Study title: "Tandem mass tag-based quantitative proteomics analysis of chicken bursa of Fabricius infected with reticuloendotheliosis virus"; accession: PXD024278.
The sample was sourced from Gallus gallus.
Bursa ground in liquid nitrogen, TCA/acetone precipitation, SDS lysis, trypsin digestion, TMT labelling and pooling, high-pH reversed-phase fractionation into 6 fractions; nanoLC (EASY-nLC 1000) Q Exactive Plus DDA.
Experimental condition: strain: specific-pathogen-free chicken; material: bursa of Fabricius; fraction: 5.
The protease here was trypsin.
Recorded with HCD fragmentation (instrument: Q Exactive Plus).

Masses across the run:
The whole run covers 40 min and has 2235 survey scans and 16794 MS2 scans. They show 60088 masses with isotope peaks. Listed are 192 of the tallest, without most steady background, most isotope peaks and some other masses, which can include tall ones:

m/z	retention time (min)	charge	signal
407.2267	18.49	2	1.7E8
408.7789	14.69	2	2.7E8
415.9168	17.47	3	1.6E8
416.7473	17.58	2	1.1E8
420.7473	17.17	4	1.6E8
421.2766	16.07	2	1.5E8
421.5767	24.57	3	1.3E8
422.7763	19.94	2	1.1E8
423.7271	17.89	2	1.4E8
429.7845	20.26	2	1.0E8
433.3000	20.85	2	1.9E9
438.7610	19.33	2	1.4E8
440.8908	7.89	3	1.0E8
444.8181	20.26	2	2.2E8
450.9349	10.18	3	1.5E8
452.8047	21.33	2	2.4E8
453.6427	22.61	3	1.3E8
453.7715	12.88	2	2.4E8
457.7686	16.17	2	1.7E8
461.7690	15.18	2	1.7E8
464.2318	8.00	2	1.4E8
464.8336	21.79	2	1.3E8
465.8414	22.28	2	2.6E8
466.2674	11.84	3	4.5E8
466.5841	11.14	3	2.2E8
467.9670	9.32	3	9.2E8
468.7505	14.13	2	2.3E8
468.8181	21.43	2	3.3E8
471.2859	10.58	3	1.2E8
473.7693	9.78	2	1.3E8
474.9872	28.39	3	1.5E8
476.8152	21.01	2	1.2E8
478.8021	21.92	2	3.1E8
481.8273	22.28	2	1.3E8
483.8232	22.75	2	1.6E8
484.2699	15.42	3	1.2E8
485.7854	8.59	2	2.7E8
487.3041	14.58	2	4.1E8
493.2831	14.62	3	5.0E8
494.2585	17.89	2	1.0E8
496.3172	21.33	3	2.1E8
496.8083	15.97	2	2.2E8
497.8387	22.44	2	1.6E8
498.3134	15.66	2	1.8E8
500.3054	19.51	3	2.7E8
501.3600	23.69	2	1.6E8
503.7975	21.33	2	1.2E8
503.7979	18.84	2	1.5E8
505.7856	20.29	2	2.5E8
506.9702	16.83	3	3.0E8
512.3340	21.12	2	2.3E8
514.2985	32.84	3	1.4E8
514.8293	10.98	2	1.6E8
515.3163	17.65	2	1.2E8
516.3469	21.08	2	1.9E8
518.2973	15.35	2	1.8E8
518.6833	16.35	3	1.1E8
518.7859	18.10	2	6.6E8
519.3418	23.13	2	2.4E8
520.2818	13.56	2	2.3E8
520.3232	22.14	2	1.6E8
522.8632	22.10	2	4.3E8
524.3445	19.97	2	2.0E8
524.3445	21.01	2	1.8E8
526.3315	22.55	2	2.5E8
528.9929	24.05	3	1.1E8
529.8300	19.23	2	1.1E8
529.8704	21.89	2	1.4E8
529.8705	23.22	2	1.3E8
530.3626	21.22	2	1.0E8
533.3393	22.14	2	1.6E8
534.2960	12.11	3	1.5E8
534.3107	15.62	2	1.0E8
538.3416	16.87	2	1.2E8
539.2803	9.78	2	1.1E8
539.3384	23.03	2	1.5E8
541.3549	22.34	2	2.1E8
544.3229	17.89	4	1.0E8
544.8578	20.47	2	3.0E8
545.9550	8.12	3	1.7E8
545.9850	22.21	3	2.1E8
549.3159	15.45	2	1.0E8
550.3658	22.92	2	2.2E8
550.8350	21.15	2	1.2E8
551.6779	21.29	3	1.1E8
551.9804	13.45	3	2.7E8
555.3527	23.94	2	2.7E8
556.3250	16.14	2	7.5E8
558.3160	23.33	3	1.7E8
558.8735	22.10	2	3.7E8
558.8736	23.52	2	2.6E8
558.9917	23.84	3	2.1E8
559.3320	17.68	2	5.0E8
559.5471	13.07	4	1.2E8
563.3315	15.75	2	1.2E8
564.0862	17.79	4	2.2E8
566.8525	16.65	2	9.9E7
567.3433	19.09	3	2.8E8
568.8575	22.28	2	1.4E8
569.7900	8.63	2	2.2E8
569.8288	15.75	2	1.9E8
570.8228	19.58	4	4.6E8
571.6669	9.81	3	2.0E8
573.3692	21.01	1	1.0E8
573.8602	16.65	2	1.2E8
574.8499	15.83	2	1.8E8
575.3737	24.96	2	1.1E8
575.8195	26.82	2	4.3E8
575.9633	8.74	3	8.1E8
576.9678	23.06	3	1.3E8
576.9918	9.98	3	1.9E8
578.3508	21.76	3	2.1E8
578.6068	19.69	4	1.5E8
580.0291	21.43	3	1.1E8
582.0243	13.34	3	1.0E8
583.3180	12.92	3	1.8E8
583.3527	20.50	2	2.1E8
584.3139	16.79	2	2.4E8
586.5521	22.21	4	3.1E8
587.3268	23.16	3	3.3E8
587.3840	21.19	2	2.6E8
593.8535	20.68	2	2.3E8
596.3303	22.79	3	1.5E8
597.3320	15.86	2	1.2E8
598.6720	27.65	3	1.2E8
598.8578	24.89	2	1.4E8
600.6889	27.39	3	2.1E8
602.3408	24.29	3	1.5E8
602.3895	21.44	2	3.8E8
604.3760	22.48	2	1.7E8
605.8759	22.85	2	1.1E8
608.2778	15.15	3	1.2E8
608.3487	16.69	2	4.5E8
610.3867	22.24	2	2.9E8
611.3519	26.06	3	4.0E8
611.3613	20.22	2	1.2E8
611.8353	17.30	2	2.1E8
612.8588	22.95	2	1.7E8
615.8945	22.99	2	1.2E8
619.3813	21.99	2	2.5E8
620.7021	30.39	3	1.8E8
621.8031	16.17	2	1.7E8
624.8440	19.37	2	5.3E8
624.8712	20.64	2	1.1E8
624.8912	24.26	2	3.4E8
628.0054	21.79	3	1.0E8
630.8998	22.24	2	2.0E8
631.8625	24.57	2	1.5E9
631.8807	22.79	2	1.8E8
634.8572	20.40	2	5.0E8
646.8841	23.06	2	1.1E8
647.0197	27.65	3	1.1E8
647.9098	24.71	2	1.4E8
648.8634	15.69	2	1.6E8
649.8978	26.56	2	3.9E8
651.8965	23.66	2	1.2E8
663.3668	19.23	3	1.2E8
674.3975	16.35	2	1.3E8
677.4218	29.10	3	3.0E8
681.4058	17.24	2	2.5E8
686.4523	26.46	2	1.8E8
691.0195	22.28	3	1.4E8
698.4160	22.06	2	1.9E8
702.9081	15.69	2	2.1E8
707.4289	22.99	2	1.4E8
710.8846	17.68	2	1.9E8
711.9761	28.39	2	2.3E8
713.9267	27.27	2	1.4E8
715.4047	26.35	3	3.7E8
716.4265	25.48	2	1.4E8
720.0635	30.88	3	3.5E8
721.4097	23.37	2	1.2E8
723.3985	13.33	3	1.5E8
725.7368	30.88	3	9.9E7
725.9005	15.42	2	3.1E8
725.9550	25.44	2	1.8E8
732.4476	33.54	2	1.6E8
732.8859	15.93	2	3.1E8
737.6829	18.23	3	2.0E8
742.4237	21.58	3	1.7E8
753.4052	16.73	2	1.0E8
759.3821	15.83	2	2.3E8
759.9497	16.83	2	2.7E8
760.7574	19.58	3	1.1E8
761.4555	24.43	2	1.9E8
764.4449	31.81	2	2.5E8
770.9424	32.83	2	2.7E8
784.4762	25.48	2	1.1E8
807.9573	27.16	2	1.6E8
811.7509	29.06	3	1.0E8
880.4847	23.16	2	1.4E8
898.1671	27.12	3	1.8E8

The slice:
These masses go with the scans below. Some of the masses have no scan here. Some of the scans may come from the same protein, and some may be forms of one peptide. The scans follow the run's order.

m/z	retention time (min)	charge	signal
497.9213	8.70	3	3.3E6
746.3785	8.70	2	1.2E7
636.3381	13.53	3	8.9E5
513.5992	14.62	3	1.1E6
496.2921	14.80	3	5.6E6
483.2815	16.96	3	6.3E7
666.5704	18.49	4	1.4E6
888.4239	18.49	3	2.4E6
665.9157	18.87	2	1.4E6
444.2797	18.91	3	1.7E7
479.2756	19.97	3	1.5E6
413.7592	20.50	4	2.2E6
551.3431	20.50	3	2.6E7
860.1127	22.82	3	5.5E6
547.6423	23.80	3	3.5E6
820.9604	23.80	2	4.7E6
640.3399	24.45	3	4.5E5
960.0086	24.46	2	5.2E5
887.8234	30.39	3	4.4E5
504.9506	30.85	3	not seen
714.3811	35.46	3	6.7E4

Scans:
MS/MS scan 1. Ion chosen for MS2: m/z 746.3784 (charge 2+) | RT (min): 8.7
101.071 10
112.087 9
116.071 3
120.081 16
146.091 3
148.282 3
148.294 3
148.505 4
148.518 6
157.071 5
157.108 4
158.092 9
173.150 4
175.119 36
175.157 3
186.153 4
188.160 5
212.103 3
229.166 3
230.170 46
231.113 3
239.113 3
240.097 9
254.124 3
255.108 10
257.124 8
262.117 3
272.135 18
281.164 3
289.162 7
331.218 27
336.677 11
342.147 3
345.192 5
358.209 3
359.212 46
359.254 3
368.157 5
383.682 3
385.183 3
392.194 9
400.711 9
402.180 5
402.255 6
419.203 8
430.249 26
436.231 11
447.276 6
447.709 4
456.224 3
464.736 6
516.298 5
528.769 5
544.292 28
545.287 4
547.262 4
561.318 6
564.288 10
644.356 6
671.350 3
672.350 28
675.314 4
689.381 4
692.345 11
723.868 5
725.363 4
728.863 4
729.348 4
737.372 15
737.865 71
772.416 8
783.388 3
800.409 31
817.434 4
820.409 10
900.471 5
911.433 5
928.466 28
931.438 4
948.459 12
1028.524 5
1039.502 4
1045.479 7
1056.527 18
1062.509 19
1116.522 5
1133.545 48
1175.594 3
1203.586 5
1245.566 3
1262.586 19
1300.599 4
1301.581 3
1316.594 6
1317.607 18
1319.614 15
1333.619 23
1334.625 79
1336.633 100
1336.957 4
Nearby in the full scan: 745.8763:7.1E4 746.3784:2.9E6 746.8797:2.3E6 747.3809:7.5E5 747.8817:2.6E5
Top hit: (+229.16)-EANQQQQFNR (confidence 99%)
Interpreted peaks: y1 (175.119); y2 (289.162); y3 (436.231); y4 (564.288); y5 (692.345); y6 (820.409); y7 (948.459); y8 (1062.509); y9 (1133.545); b1 (359.212); b2 (430.249); b3 (544.292); b4 (672.350); b5 (800.409); b6 (928.466); b7 (1056.527); b8 (1203.586); y1-H2O (157.108); y1-NH3 (158.092); y2-NH3 (272.135); y3-NH3 (419.203); y4-NH3 (547.262); y5-NH3 (675.314); y7-NH3 (931.438); y8-NH3 (1045.479); y9-NH3 (1116.522); b5-NH3 (783.388); b6-NH3 (911.433); b7-NH3 (1039.502); b9-NH3 (1300.599); a1 (331.218); a2 (402.255); a3 (516.298); a4 (644.356); a5 (772.416); a6 (900.471); a8 (1175.594); precursor-H2O²⁺ (737.372); precursor-NH3²⁺ (737.865); int. QQ (257.124); int. FN (262.117); int. QQQ (385.183); Q immonium (101.071); R-NH3 immonium (112.087); F immonium (120.081); intact tag (230.170)

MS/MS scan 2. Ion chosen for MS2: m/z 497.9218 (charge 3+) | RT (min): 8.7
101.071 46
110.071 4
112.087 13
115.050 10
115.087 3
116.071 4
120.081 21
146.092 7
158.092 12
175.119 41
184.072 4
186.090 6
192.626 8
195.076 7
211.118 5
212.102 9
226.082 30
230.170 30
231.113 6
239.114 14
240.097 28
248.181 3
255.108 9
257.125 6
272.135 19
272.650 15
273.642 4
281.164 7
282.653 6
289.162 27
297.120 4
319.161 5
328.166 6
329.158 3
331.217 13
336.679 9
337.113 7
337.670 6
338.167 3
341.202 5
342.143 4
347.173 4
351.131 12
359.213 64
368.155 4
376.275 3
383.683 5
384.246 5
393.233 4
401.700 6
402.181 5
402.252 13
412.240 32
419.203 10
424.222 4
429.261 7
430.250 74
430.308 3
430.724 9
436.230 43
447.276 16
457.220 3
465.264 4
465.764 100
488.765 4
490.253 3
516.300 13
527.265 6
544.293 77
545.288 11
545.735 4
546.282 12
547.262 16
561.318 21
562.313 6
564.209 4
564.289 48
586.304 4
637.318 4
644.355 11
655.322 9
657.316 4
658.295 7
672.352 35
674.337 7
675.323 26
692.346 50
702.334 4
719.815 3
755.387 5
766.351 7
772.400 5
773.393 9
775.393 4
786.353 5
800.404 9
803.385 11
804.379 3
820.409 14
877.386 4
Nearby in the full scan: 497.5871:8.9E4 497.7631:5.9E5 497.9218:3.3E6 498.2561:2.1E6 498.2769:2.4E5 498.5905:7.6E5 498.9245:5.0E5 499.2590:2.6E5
Same neutral mass as scan 1, in a different charge state and at about the same time. The peaks in common include scan 1's b4, b5, y1, y2, y3, y4, y5 and y6.
Top hit: (+229.16)-EANQQQQFNR (confidence 99%)
Interpreted peaks: y1 (175.119); y2 (289.162); y3 (436.230); y4 (564.289); y5 (692.346); y6 (820.409); b1 (359.213); b2 (430.250); b3 (544.293); b4 (672.352); b5 (800.404); y1-NH3 (158.092); y2-NH3 (272.135); y3-NH3 (419.203); y4-H2O (546.282); y4-NH3 (547.262); y5-NH3 (675.323); y5-NH3²⁺ (338.167); y6-NH3 (803.385); b2-H2O (412.240); b3-NH3 (527.265); b4-NH3 (655.322); a1 (331.217); a2 (402.252); a3 (516.300); a4 (644.355); int. QQ (257.125); Q immonium (101.071); R-NH3 immonium (112.087); F immonium (120.081); intact tag (230.170)

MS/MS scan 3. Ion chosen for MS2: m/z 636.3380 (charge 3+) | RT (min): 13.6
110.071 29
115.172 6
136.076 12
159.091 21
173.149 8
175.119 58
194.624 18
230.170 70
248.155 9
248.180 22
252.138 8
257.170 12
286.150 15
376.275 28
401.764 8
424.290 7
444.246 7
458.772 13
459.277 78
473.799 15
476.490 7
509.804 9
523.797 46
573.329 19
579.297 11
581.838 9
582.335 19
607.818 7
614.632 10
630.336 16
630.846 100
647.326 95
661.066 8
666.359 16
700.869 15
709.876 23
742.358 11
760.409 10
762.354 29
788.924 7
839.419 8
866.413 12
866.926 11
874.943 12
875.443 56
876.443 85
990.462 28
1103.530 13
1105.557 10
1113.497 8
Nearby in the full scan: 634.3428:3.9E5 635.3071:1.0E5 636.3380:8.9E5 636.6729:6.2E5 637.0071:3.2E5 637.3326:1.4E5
Top hit: (+229.16)-SK(+229.16)QDEVN(+0.98)ASWQR (confidence 99%)
Interpreted peaks: y1 (175.119); y5 (647.326); y6 (762.354); y8 (990.462); b3²⁺ (401.764); b4²⁺ (459.277); b5²⁺ (523.797); b6²⁺ (573.329); b7²⁺ (630.846); b8²⁺ (666.359); b9²⁺ (709.876); y2-NH3 (286.150); b9-H2O²⁺ (700.869); precursor-H2O³⁺ (630.336); W immonium (159.091); intact tag (230.170)

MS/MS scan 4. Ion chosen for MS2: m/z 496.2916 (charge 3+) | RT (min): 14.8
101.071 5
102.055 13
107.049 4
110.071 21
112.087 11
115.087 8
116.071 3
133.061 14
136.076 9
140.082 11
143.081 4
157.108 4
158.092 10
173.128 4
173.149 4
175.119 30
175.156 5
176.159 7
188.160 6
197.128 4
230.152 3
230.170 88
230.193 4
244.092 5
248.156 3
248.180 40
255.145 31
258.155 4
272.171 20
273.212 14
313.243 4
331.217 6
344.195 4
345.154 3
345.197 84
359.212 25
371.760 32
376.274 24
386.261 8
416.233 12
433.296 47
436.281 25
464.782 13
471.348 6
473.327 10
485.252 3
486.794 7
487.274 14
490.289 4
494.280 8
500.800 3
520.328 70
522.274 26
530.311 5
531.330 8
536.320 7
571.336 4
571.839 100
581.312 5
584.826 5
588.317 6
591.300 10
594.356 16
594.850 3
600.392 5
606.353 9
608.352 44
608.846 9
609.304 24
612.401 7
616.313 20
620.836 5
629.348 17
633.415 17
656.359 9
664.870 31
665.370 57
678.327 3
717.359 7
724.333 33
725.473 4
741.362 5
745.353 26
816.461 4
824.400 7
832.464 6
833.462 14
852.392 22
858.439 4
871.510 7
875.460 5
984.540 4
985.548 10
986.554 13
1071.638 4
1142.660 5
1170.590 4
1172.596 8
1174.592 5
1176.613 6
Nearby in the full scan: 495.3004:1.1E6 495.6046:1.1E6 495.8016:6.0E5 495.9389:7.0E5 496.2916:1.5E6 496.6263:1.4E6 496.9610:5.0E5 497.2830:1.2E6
Top hit: (+229.16)-N(+0.98)AAEELK(+229.16)PR (confidence 99%)
Interpreted peaks: y1 (175.119); y2 (272.171); y4²⁺ (371.760); y5²⁺ (436.281); y6²⁺ (500.800); y7 (1071.638); y7²⁺ (536.320); y8²⁺ (571.839); b1 (345.197); b2 (416.233); b3 (487.274); b4 (616.313); b5 (745.353); b6 (858.439); b7²⁺ (608.352); y1-H2O (157.108); y1-NH3 (158.092); y2-NH3 (255.145); y3-NH3 (612.401); a4 (588.317); a5 (717.359); precursor-H2O³⁺ (490.289); int. ELK(+229.16) (600.392); E immonium (102.055); R-NH3 immonium (112.087); intact tag (230.170)

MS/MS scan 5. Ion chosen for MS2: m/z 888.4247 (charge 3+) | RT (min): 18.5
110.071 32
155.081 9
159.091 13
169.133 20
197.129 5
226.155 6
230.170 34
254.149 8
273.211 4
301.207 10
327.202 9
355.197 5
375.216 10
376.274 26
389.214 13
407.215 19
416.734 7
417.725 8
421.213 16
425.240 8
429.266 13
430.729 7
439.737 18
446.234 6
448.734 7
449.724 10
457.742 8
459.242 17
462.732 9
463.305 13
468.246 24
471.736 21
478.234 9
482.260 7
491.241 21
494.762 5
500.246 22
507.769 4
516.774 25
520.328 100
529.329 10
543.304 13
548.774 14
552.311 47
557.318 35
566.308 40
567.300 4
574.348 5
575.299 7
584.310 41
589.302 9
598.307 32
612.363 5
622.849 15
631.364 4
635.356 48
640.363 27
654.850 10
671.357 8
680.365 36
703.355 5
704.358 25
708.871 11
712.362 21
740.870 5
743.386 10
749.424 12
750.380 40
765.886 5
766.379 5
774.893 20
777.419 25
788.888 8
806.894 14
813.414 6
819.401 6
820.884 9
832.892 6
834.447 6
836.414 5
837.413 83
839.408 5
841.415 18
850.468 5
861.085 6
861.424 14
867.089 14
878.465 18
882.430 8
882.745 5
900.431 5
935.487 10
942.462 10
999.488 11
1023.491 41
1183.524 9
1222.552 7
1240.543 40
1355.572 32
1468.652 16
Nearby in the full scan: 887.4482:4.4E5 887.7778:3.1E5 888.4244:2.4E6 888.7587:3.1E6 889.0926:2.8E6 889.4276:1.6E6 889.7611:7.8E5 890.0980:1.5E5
Top hit: (+229.16)-AQQM(+15.99)HTGPVLDGC(+57.02)WSDDGSK(+229.16) (confidence 99%)
Interpreted peaks: y1 (376.274); y2 (463.305); y3 (520.328); y4 (635.356); y5 (750.380); y6 (837.413); y7 (1023.491); y8 (1183.524); y9 (1240.543); y10 (1355.572); y11 (1468.652); y13²⁺ (832.892); b1 (301.207); b2 (429.266); b3 (557.318); b4 (704.358); b5 (841.415); b5²⁺ (421.213); b6 (942.462); b6²⁺ (471.736); b7 (999.488); b7²⁺ (500.246); b8²⁺ (548.774); b9²⁺ (598.307); b10²⁺ (654.850); b11²⁺ (712.362); b12²⁺ (740.870); b13²⁺ (820.884); y6-H2O (819.401); b4-CH4SO (640.363); b5-CH4SO (777.419); b6-CH4SO (878.465); b6-H2O²⁺ (462.732); b7-CH4SO (935.487); b7-H2O²⁺ (491.241); b9-H2O²⁺ (589.302); b11-H2O²⁺ (703.355); a1 (273.211); a3 (529.329); precursor-CH4SO³⁺ (867.089); precursor-NH3³⁺ (882.745); int. GP (155.081); int. PV-CO (169.133); int. PV (197.129); int. GPV (254.149); int. TGPV (355.197); int. PVLD (425.240); int. PVLDG (482.260); H immonium (110.071); W immonium (159.091); intact tag (230.170)

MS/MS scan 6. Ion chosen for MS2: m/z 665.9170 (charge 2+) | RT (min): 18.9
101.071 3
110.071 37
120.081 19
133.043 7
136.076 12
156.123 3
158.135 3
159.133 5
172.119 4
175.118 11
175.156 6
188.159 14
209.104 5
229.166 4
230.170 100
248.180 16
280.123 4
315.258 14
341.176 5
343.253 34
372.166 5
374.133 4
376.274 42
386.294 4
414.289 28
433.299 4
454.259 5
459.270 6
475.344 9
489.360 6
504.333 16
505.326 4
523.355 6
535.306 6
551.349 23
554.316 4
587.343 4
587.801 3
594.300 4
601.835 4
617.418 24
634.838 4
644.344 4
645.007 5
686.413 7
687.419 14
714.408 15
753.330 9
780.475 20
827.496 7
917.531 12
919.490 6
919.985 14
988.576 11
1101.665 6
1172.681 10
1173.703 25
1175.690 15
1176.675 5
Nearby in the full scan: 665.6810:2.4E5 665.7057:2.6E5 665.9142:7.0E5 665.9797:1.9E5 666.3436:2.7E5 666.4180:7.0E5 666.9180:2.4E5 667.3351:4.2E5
Top hit: (+229.16)-LAHYLQK(+229.16) (confidence 99%)
Interpreted peaks: y1 (376.274); y2 (504.333); y3 (617.418); y4 (780.475); y5 (917.531); y5²⁺ (459.270); y6 (988.576); b1 (343.253); b2 (414.289); b3 (551.349); b4 (714.408); b5 (827.496); a1 (315.258); a2 (386.294); a3 (523.355); a4 (686.413); int. AH (209.104); int. AHY (372.166); Q immonium (101.071); H immonium (110.071); Y immonium (136.076); intact tag (230.170)

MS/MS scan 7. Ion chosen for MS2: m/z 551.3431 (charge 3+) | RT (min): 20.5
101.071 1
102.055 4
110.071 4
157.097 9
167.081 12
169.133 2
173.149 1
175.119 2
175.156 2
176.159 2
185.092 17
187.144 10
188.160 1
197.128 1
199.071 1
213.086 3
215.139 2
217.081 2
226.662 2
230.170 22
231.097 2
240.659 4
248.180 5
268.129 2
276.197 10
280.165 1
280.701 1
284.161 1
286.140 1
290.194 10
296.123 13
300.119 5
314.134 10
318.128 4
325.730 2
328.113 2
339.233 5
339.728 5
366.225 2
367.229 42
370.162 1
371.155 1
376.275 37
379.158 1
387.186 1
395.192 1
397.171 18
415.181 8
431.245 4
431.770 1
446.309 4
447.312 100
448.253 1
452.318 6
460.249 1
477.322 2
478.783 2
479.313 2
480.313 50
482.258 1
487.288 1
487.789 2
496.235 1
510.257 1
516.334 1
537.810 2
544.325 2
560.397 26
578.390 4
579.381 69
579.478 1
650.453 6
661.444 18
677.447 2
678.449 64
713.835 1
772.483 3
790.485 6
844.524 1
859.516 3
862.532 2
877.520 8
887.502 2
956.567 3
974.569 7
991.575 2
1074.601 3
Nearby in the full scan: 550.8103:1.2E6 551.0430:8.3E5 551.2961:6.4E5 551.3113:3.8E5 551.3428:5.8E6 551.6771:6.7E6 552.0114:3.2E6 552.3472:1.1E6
Top hit: (+229.16)-HIVVPSETIAK(+229.16) (confidence 99%)
Interpreted peaks: y1 (376.275); y2 (447.312); y3 (560.397); y3²⁺ (280.701); y4 (661.444); y5 (790.485); y6 (877.520); y7 (974.569); y7²⁺ (487.789); b1 (367.229); b2 (480.313); b2²⁺ (240.659); b3 (579.381); b3²⁺ (290.194); b4 (678.449); b4²⁺ (339.728); b6 (862.532); b6²⁺ (431.770); b7 (991.575); y7-H2O (956.567); y7-H2O²⁺ (478.783); b6-H2O (844.524); b7-H2O²⁺ (487.288); b8-H2O²⁺ (537.810); a1 (339.233); a2 (452.318); a4 (650.453); int. PS-CO (157.097); int. PS-H2O (167.081); int. VP-CO (169.133); int. PS (185.092); int. TI-CO (187.144); int. VP (197.128); int. SE-H2O (199.071); int. ET-H2O (213.086); int. TI (215.139); int. SE (217.081); int. ET (231.097); int. VPS (284.161); int. PSE-H2O (296.123); int. SET-H2O (300.119); int. PSE (314.134); int. SET (318.128); int. PSET (415.181); E immonium (102.055); H immonium (110.071); intact tag (230.170)

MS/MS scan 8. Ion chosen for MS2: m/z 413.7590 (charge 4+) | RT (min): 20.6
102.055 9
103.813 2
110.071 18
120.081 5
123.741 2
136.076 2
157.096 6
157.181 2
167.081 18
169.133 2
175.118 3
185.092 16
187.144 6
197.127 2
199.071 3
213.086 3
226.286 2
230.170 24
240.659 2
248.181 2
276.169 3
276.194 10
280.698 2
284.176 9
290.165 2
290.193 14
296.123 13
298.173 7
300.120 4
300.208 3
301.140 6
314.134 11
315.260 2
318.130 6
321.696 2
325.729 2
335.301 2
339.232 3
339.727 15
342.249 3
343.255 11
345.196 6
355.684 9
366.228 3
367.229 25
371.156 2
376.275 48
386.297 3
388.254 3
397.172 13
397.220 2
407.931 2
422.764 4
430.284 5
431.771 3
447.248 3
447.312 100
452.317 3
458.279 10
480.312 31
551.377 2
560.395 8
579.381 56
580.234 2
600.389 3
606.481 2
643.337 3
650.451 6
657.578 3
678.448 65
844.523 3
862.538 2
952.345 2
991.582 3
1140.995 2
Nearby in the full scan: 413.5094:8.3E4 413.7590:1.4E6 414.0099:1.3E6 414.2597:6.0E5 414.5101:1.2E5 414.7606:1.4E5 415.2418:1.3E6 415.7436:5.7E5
Same neutral mass as scan 7, in a different charge state and at about the same time. The peaks in common include scan 7's b4²⁺, b6, b6²⁺, b7, y1, y2, y3 and y3²⁺.
Top hit: (+229.16)-HIVVPSETIAK(+229.16) (confidence 99%)
Interpreted peaks: y1 (376.275); y2 (447.312); y3 (560.395); y3²⁺ (280.698); b1 (367.229); b2 (480.312); b2²⁺ (240.659); b3 (579.381); b3²⁺ (290.193); b4 (678.448); b4²⁺ (339.727); b5²⁺ (388.254); b6 (862.538); b6²⁺ (431.771); b7 (991.582); y2-NH3 (430.284); b6-H2O (844.523); b6-H2O²⁺ (422.764); a1 (339.232); a2 (452.317); a4 (650.451); int. PS-CO (157.096); int. PS-H2O (167.081); int. VP-CO (169.133); int. PS (185.092); int. VP (197.127); int. PSE-H2O (296.123); int. SET-H2O (300.120); int. PSE (314.134); int. SET (318.130); E immonium (102.055); H immonium (110.071); intact tag (230.170)

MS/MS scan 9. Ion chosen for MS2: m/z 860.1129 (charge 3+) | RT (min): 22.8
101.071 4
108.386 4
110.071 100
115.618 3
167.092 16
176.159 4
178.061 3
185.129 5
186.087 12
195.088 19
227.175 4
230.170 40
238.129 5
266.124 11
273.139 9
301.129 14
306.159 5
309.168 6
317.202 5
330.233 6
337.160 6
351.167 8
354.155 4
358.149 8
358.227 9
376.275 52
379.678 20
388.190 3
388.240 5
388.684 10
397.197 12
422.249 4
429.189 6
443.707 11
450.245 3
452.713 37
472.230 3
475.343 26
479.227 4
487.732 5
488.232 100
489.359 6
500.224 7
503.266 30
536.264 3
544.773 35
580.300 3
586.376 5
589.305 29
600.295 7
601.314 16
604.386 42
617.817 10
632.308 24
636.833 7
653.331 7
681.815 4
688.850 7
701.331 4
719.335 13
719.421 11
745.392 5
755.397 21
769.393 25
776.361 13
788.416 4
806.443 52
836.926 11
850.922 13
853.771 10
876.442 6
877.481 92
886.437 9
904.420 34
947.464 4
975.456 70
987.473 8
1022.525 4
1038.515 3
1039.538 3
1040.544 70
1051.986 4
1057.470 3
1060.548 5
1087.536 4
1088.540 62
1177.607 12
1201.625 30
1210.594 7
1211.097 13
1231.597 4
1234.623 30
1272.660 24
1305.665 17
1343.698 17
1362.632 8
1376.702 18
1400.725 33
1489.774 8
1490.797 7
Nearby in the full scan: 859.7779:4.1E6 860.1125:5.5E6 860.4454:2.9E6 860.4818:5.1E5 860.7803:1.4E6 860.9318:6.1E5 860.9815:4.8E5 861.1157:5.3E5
Top hit: (+229.16)-SADESGQALLAAGHYASDEVK(+229.16) picked at isotope +1 (confidence 99%)
Interpreted peaks: y1 (376.275); y2 (475.343); y3 (604.386); y5 (806.443); y6 (877.481); y7 (1040.544); y8 (1177.607); y8²⁺ (589.305); y9 (1234.623); y9²⁺ (617.817); y10 (1305.665); y10²⁺ (653.331); y11 (1376.702); y11²⁺ (688.850); y12 (1489.774); y12²⁺ (745.392); b1 (317.202); b2 (388.240); b3 (503.266); b4 (632.308); b5 (719.335); b6 (776.361); b7 (904.420); b8 (975.456); b9 (1088.540); b10 (1201.625); b11 (1272.660); b12 (1343.698); b13 (1400.725); b14²⁺ (769.393); b15²⁺ (850.922); b16²⁺ (886.437); b18²⁺ (987.473); b19²⁺ (1051.986); y3-H2O (586.376); y7-H2O (1022.525); y8-H2O²⁺ (580.300); b5-H2O (701.331); a8 (947.464); a9 (1060.548); precursor-H2O³⁺ (853.771); int. GH-CO (167.092); int. AL (185.129); int. GQ (186.087); int. GH (195.088); int. LL (227.175); int. AGH (266.124); int. HY (301.129); int. AAGH (337.160); int. GHY (358.149); int. AGHY (429.189); Q immonium (101.071); H immonium (110.071); intact tag (230.170)

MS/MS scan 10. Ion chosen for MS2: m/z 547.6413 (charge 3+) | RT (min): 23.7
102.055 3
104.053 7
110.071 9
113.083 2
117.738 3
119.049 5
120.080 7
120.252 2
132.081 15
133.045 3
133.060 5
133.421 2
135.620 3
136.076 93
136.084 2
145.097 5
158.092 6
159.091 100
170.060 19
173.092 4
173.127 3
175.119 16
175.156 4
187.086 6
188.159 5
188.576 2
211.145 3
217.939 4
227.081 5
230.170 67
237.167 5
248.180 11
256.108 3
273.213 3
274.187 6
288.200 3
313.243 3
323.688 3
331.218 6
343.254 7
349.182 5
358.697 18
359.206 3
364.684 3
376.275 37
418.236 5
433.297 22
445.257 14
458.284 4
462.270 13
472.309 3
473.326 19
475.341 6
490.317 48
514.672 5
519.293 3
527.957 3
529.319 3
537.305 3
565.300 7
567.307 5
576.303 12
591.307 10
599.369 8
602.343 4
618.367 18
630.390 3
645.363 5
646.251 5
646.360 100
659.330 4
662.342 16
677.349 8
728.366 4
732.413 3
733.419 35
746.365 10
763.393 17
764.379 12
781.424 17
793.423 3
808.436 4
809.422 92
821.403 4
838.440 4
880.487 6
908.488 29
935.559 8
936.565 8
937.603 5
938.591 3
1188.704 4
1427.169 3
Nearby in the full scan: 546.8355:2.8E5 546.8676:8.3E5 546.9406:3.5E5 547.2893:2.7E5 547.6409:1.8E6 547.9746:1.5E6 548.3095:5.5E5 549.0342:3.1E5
Top hit: (+229.16)-TSEVYVWGGGK(+229.16) (confidence 99%)
Interpreted peaks: y1 (376.275); y2 (433.297); y3 (490.317); y5 (733.419); b1 (331.218); b4 (646.360); b5 (809.422); b6 (908.488); y3-H2O (472.309); y5-NH3²⁺ (358.697); a3 (519.293); a4 (618.367); a5 (781.424); E immonium (102.055); Y immonium (136.076); W immonium (159.091); intact tag (230.170)

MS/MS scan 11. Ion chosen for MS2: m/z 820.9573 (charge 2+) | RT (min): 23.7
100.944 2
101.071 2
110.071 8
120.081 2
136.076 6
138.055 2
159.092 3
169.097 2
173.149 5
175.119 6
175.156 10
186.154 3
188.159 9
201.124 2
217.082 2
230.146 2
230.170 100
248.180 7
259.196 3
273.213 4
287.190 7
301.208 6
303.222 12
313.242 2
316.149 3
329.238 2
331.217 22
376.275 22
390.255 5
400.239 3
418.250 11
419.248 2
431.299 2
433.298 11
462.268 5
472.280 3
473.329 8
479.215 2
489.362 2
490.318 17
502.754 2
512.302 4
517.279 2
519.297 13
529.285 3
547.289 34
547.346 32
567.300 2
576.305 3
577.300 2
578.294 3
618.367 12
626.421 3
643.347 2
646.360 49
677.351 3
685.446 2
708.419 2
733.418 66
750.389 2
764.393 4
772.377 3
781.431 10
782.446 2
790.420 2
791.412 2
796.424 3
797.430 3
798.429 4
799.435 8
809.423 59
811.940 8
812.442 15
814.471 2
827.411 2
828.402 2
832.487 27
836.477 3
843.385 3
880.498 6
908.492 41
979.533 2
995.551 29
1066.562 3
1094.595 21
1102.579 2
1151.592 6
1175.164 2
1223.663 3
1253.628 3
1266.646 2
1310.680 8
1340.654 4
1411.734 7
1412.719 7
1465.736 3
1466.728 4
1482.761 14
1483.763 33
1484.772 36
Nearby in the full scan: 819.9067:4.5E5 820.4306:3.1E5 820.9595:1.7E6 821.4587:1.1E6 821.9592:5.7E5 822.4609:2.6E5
Same neutral mass as scan 10, at another charge and at about the same time. The peaks in common include scan 10's b1, b4, b5, b6, y1, y2, y3 and y5.
Top hit: (+229.16)-TSEVYVWGGGK(+229.16) (confidence 99%)
Interpreted peaks: y1 (376.275); y2 (433.298); y3 (490.318); y5 (733.418); y6 (832.487); y7 (995.551); y9 (1223.663); y10 (1310.680); b1 (331.217); b2 (418.250); b3 (547.289); b4 (646.360); b5 (809.423); b6 (908.492); b8 (1151.592); b2-H2O (400.239); b3-H2O (529.285); b5-H2O (791.412); a1 (303.222); a2 (390.255); a3 (519.297); a4 (618.367); a5 (781.431); a6 (880.498); precursor-NH3²⁺ (812.442); int. SE (217.082); int. SEV (316.149); int. SEVY (479.215); Y immonium (136.076); W immonium (159.092); intact tag (230.170)

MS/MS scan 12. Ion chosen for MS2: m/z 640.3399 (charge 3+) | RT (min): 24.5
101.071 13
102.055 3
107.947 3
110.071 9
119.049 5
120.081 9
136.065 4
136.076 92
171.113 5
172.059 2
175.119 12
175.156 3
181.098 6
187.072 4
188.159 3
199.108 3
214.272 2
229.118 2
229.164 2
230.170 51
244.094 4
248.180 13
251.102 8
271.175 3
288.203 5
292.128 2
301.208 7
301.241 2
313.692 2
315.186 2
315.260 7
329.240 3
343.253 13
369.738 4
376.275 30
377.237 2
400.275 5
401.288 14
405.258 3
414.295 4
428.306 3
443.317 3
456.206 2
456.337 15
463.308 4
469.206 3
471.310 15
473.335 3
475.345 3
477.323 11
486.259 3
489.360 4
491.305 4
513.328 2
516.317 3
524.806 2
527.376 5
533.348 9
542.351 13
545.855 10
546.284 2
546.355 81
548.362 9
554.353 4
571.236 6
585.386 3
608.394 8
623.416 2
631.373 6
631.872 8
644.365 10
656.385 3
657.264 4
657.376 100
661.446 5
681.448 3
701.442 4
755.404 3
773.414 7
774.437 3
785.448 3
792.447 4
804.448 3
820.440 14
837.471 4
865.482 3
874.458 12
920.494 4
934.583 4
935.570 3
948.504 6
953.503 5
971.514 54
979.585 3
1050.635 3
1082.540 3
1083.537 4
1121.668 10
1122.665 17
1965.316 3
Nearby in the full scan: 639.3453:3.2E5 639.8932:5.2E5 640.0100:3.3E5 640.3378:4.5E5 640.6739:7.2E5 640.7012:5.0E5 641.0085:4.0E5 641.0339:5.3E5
Top hit: (+229.16)-IGAADYQPTEQDILR (confidence 99%)
Interpreted peaks: y1 (175.119); y2 (288.203); y3 (401.288); y4 (516.317); y5 (644.365); y6 (773.414); y7 (874.458); y8 (971.514); y8²⁺ (486.259); b1 (343.253); b2 (400.275); b3 (471.310); b4 (542.351); b5 (657.376); b6 (820.440); b7 (948.504); y2-NH3 (271.175); y6-H2O (755.404); y8-H2O (953.503); y9-NH3 (1082.540); a1 (315.260); a3 (443.317); a6 (792.447); int. PT-CO (171.113); int. PT-H2O (181.098); int. AD (187.072); int. PT (199.108); int. DI (229.118); int. QD (244.094); int. YQ (292.128); int. QPTE (456.206); int. PTEQD (571.236); Q immonium (101.071); E immonium (102.055); Y immonium (136.076); intact tag (230.170); y9-NH3 iso1 (1083.537)

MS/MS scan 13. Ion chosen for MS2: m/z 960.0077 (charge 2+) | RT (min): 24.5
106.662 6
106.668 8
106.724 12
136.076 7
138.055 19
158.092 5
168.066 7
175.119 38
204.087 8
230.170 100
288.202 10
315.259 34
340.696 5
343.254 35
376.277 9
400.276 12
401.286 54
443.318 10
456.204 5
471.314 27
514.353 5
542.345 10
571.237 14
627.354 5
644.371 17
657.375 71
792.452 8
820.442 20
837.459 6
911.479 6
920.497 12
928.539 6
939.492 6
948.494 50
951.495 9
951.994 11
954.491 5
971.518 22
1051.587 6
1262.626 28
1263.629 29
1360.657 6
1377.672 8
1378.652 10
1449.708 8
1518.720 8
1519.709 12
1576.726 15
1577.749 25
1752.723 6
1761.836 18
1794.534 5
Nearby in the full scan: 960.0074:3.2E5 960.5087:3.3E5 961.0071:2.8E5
Same neutral mass as scan 12, at another charge and at about the same time. Shared peaks include that scan's b5, b6, b7, y1, y2, y3, y5 and y8.
Top hit: (+229.16)-IGAADYQPTEQDILR (confidence 99%)
Interpreted peaks: y1 (175.119); y2 (288.202); y3 (401.286); y5 (644.371); y8 (971.518); y10 (1262.626); y11 (1377.672); y13 (1519.709); b1 (343.254); b2 (400.276); b3 (471.314); b4 (542.345); b5 (657.375); b6 (820.442); b7 (948.494); b12 (1518.720); y1-NH3 (158.092); y5-NH3 (627.354); y8-NH3 (954.491); y11-NH3 (1360.657); a1 (315.259); a3 (443.318); a4 (514.353); a7 (920.497); precursor-NH3²⁺ (951.495); int. QPTE (456.204); int. PTEQD (571.237); Y immonium (136.076); intact tag (230.170); precursor-NH3²⁺ iso1 (951.994); y10 iso1 (1263.629)

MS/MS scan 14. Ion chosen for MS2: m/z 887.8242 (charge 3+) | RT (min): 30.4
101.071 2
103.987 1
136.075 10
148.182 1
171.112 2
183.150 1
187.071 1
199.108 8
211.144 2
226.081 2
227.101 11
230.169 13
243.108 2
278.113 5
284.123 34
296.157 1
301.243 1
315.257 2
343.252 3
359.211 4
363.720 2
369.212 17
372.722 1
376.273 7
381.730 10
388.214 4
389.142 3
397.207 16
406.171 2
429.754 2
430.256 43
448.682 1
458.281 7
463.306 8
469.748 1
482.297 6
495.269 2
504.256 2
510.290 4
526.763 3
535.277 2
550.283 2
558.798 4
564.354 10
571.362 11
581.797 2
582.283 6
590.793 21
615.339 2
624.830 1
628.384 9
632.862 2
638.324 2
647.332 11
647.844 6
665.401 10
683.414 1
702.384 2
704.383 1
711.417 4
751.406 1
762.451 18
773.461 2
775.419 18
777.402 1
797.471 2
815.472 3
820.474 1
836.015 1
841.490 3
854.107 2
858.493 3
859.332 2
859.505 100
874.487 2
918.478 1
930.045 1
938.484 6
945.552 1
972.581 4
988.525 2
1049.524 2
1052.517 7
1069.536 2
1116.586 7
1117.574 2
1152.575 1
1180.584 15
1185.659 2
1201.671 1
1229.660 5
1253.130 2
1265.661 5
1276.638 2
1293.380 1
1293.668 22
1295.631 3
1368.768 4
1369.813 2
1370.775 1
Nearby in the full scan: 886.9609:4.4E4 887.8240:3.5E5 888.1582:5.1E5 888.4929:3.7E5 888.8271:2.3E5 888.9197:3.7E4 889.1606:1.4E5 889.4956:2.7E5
Top hit: (+229.16)-EVIGM(+15.99)YNQLPEGLIPPTTSK(+229.16) (confidence 99%)
Interpreted peaks: y1 (376.273); y2 (463.306); y3 (564.354); y4 (665.401); y5 (762.451); y5²⁺ (381.730); y6 (859.505); y6²⁺ (430.256); y7 (972.581); b1 (359.211); b2 (458.281); b3 (571.362); b4 (628.384); b5 (775.419); b6 (938.484); b7 (1052.517); b8 (1180.584); b9 (1293.668); y5-H2O²⁺ (372.722); y6-H2O (841.490); b5-CH4SO (711.417); b6-CH4SO (874.487); b7-CH4SO (988.525); b8-CH4SO (1116.586); b9-CH4SO (1229.660); b9-NH3 (1276.638); int. IG (171.112); int. LP-CO (183.150); int. EG (187.071); int. PT (199.108); int. LP (211.144); int. PE (227.101); int. NQ (243.108); int. YN (278.113); int. PEG (284.123); int. PPT (296.157); int. LPEG (397.207); int. YNQ (406.171); int. PEGLI (510.290); Q immonium (101.071); Y immonium (136.075); intact tag (230.169)

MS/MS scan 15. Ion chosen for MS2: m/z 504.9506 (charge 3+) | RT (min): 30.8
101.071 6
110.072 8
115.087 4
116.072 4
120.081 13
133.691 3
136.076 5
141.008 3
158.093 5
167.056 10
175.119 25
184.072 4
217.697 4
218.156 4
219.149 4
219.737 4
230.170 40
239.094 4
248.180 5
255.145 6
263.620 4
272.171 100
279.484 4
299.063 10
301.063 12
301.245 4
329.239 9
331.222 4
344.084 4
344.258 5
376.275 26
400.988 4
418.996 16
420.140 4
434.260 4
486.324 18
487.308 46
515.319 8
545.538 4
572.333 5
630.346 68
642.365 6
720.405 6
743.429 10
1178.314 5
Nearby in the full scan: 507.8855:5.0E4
Top hit: (+229.16)-VWDLQAALDPR (confidence 99%)
Interpreted peaks: y1 (175.119); y2 (272.171); b1 (329.239); b2 (515.319); b3 (630.346); b4 (743.429); y1-NH3 (158.093); y2-NH3 (255.145); a1 (301.245); Q immonium (101.071); intact tag (230.170)

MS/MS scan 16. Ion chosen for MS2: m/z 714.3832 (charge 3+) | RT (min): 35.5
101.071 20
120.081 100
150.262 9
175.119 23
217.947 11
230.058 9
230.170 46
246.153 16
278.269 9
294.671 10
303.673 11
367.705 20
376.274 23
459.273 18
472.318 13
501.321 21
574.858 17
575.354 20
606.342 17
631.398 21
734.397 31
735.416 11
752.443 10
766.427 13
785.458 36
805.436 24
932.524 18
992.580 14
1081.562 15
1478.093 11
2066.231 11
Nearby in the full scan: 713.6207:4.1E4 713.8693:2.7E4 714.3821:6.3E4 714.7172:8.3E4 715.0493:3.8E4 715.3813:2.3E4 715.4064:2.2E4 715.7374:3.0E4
Top hit: (+229.16)-AGTFQAFEQFGQQLLAR (confidence 99%)
Interpreted peaks: y1 (175.119); y2 (246.153); y4 (472.318); y7 (785.458); y8 (932.524); b3 (459.273); b4 (606.342); b5 (734.397); b6 (805.436); Q immonium (101.071); F immonium (120.081); intact tag (230.170)

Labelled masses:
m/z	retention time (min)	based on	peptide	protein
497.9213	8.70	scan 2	(+229.16)-EANQQQQFNR	SPTAN1
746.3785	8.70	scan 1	(+229.16)-EANQQQQFNR	SPTAN1
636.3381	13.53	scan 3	(+229.16)-SK(+229.16)QDEVN(+0.98)ASWQR	SPTAN1
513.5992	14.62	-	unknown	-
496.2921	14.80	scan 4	(+229.16)-N(+0.98)AAEELK(+229.16)PR	RAE1
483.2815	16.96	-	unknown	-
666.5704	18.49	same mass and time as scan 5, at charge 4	(+229.16)-AQQM(+15.99)HTGPVLDGC(+57.02)WSDDGSK(+229.16)	RAE1
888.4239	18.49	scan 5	(+229.16)-AQQM(+15.99)HTGPVLDGC(+57.02)WSDDGSK(+229.16)	RAE1
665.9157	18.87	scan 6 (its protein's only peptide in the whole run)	(+229.16)-LAHYLQK(+229.16)	CTPS1 (rests on one peptide)
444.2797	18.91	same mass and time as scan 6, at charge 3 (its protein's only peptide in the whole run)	(+229.16)-LAHYLQK(+229.16)	CTPS1 (rests on one peptide)
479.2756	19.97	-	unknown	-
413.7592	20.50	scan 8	(+229.16)-HIVVPSETIAK(+229.16)	GLB1
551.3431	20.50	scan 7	(+229.16)-HIVVPSETIAK(+229.16)	GLB1
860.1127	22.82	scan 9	(+229.16)-SADESGQALLAAGHYASDEVK(+229.16) picked at isotope +1	SPTAN1
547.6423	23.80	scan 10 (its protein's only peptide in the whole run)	(+229.16)-TSEVYVWGGGK(+229.16)	NEK9 (rests on one peptide)
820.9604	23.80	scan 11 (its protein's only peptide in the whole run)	(+229.16)-TSEVYVWGGGK(+229.16)	NEK9 (rests on one peptide)
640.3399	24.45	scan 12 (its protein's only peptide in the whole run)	(+229.16)-IGAADYQPTEQDILR	GNAO1 (rests on one peptide)
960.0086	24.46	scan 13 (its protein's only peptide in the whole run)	(+229.16)-IGAADYQPTEQDILR	GNAO1 (rests on one peptide)
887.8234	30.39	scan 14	(+229.16)-EVIGM(+15.99)YNQLPEGLIPPTTSK(+229.16)	GLB1
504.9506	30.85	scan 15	(+229.16)-VWDLQAALDPR	FBXW11
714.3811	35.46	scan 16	(+229.16)-AGTFQAFEQFGQQLLAR	SPTAN1

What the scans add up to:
- Scans 1, 2, 3, 9 and 16: 4 peptides of Spectrin alpha chain, non-erythrocytic 1 (SPTAN1, P07751). These scans cover residues 228-239, 419-439, 676-685 and 1392-1408 of its 2477 residues.
- Scans 4 and 5: 2 peptides of Rae1 protein homolog (RAE1, A0A8V0YXB8). These scans cover residues 142-161 and 418-426 of its 429 residues.
- Scans 7, 8 and 14: 2 peptides of Beta-galactosidase (GLB1, A0A8V0Z0Z6). These scans cover residues 274-284 and 345-364 of its 650 residues.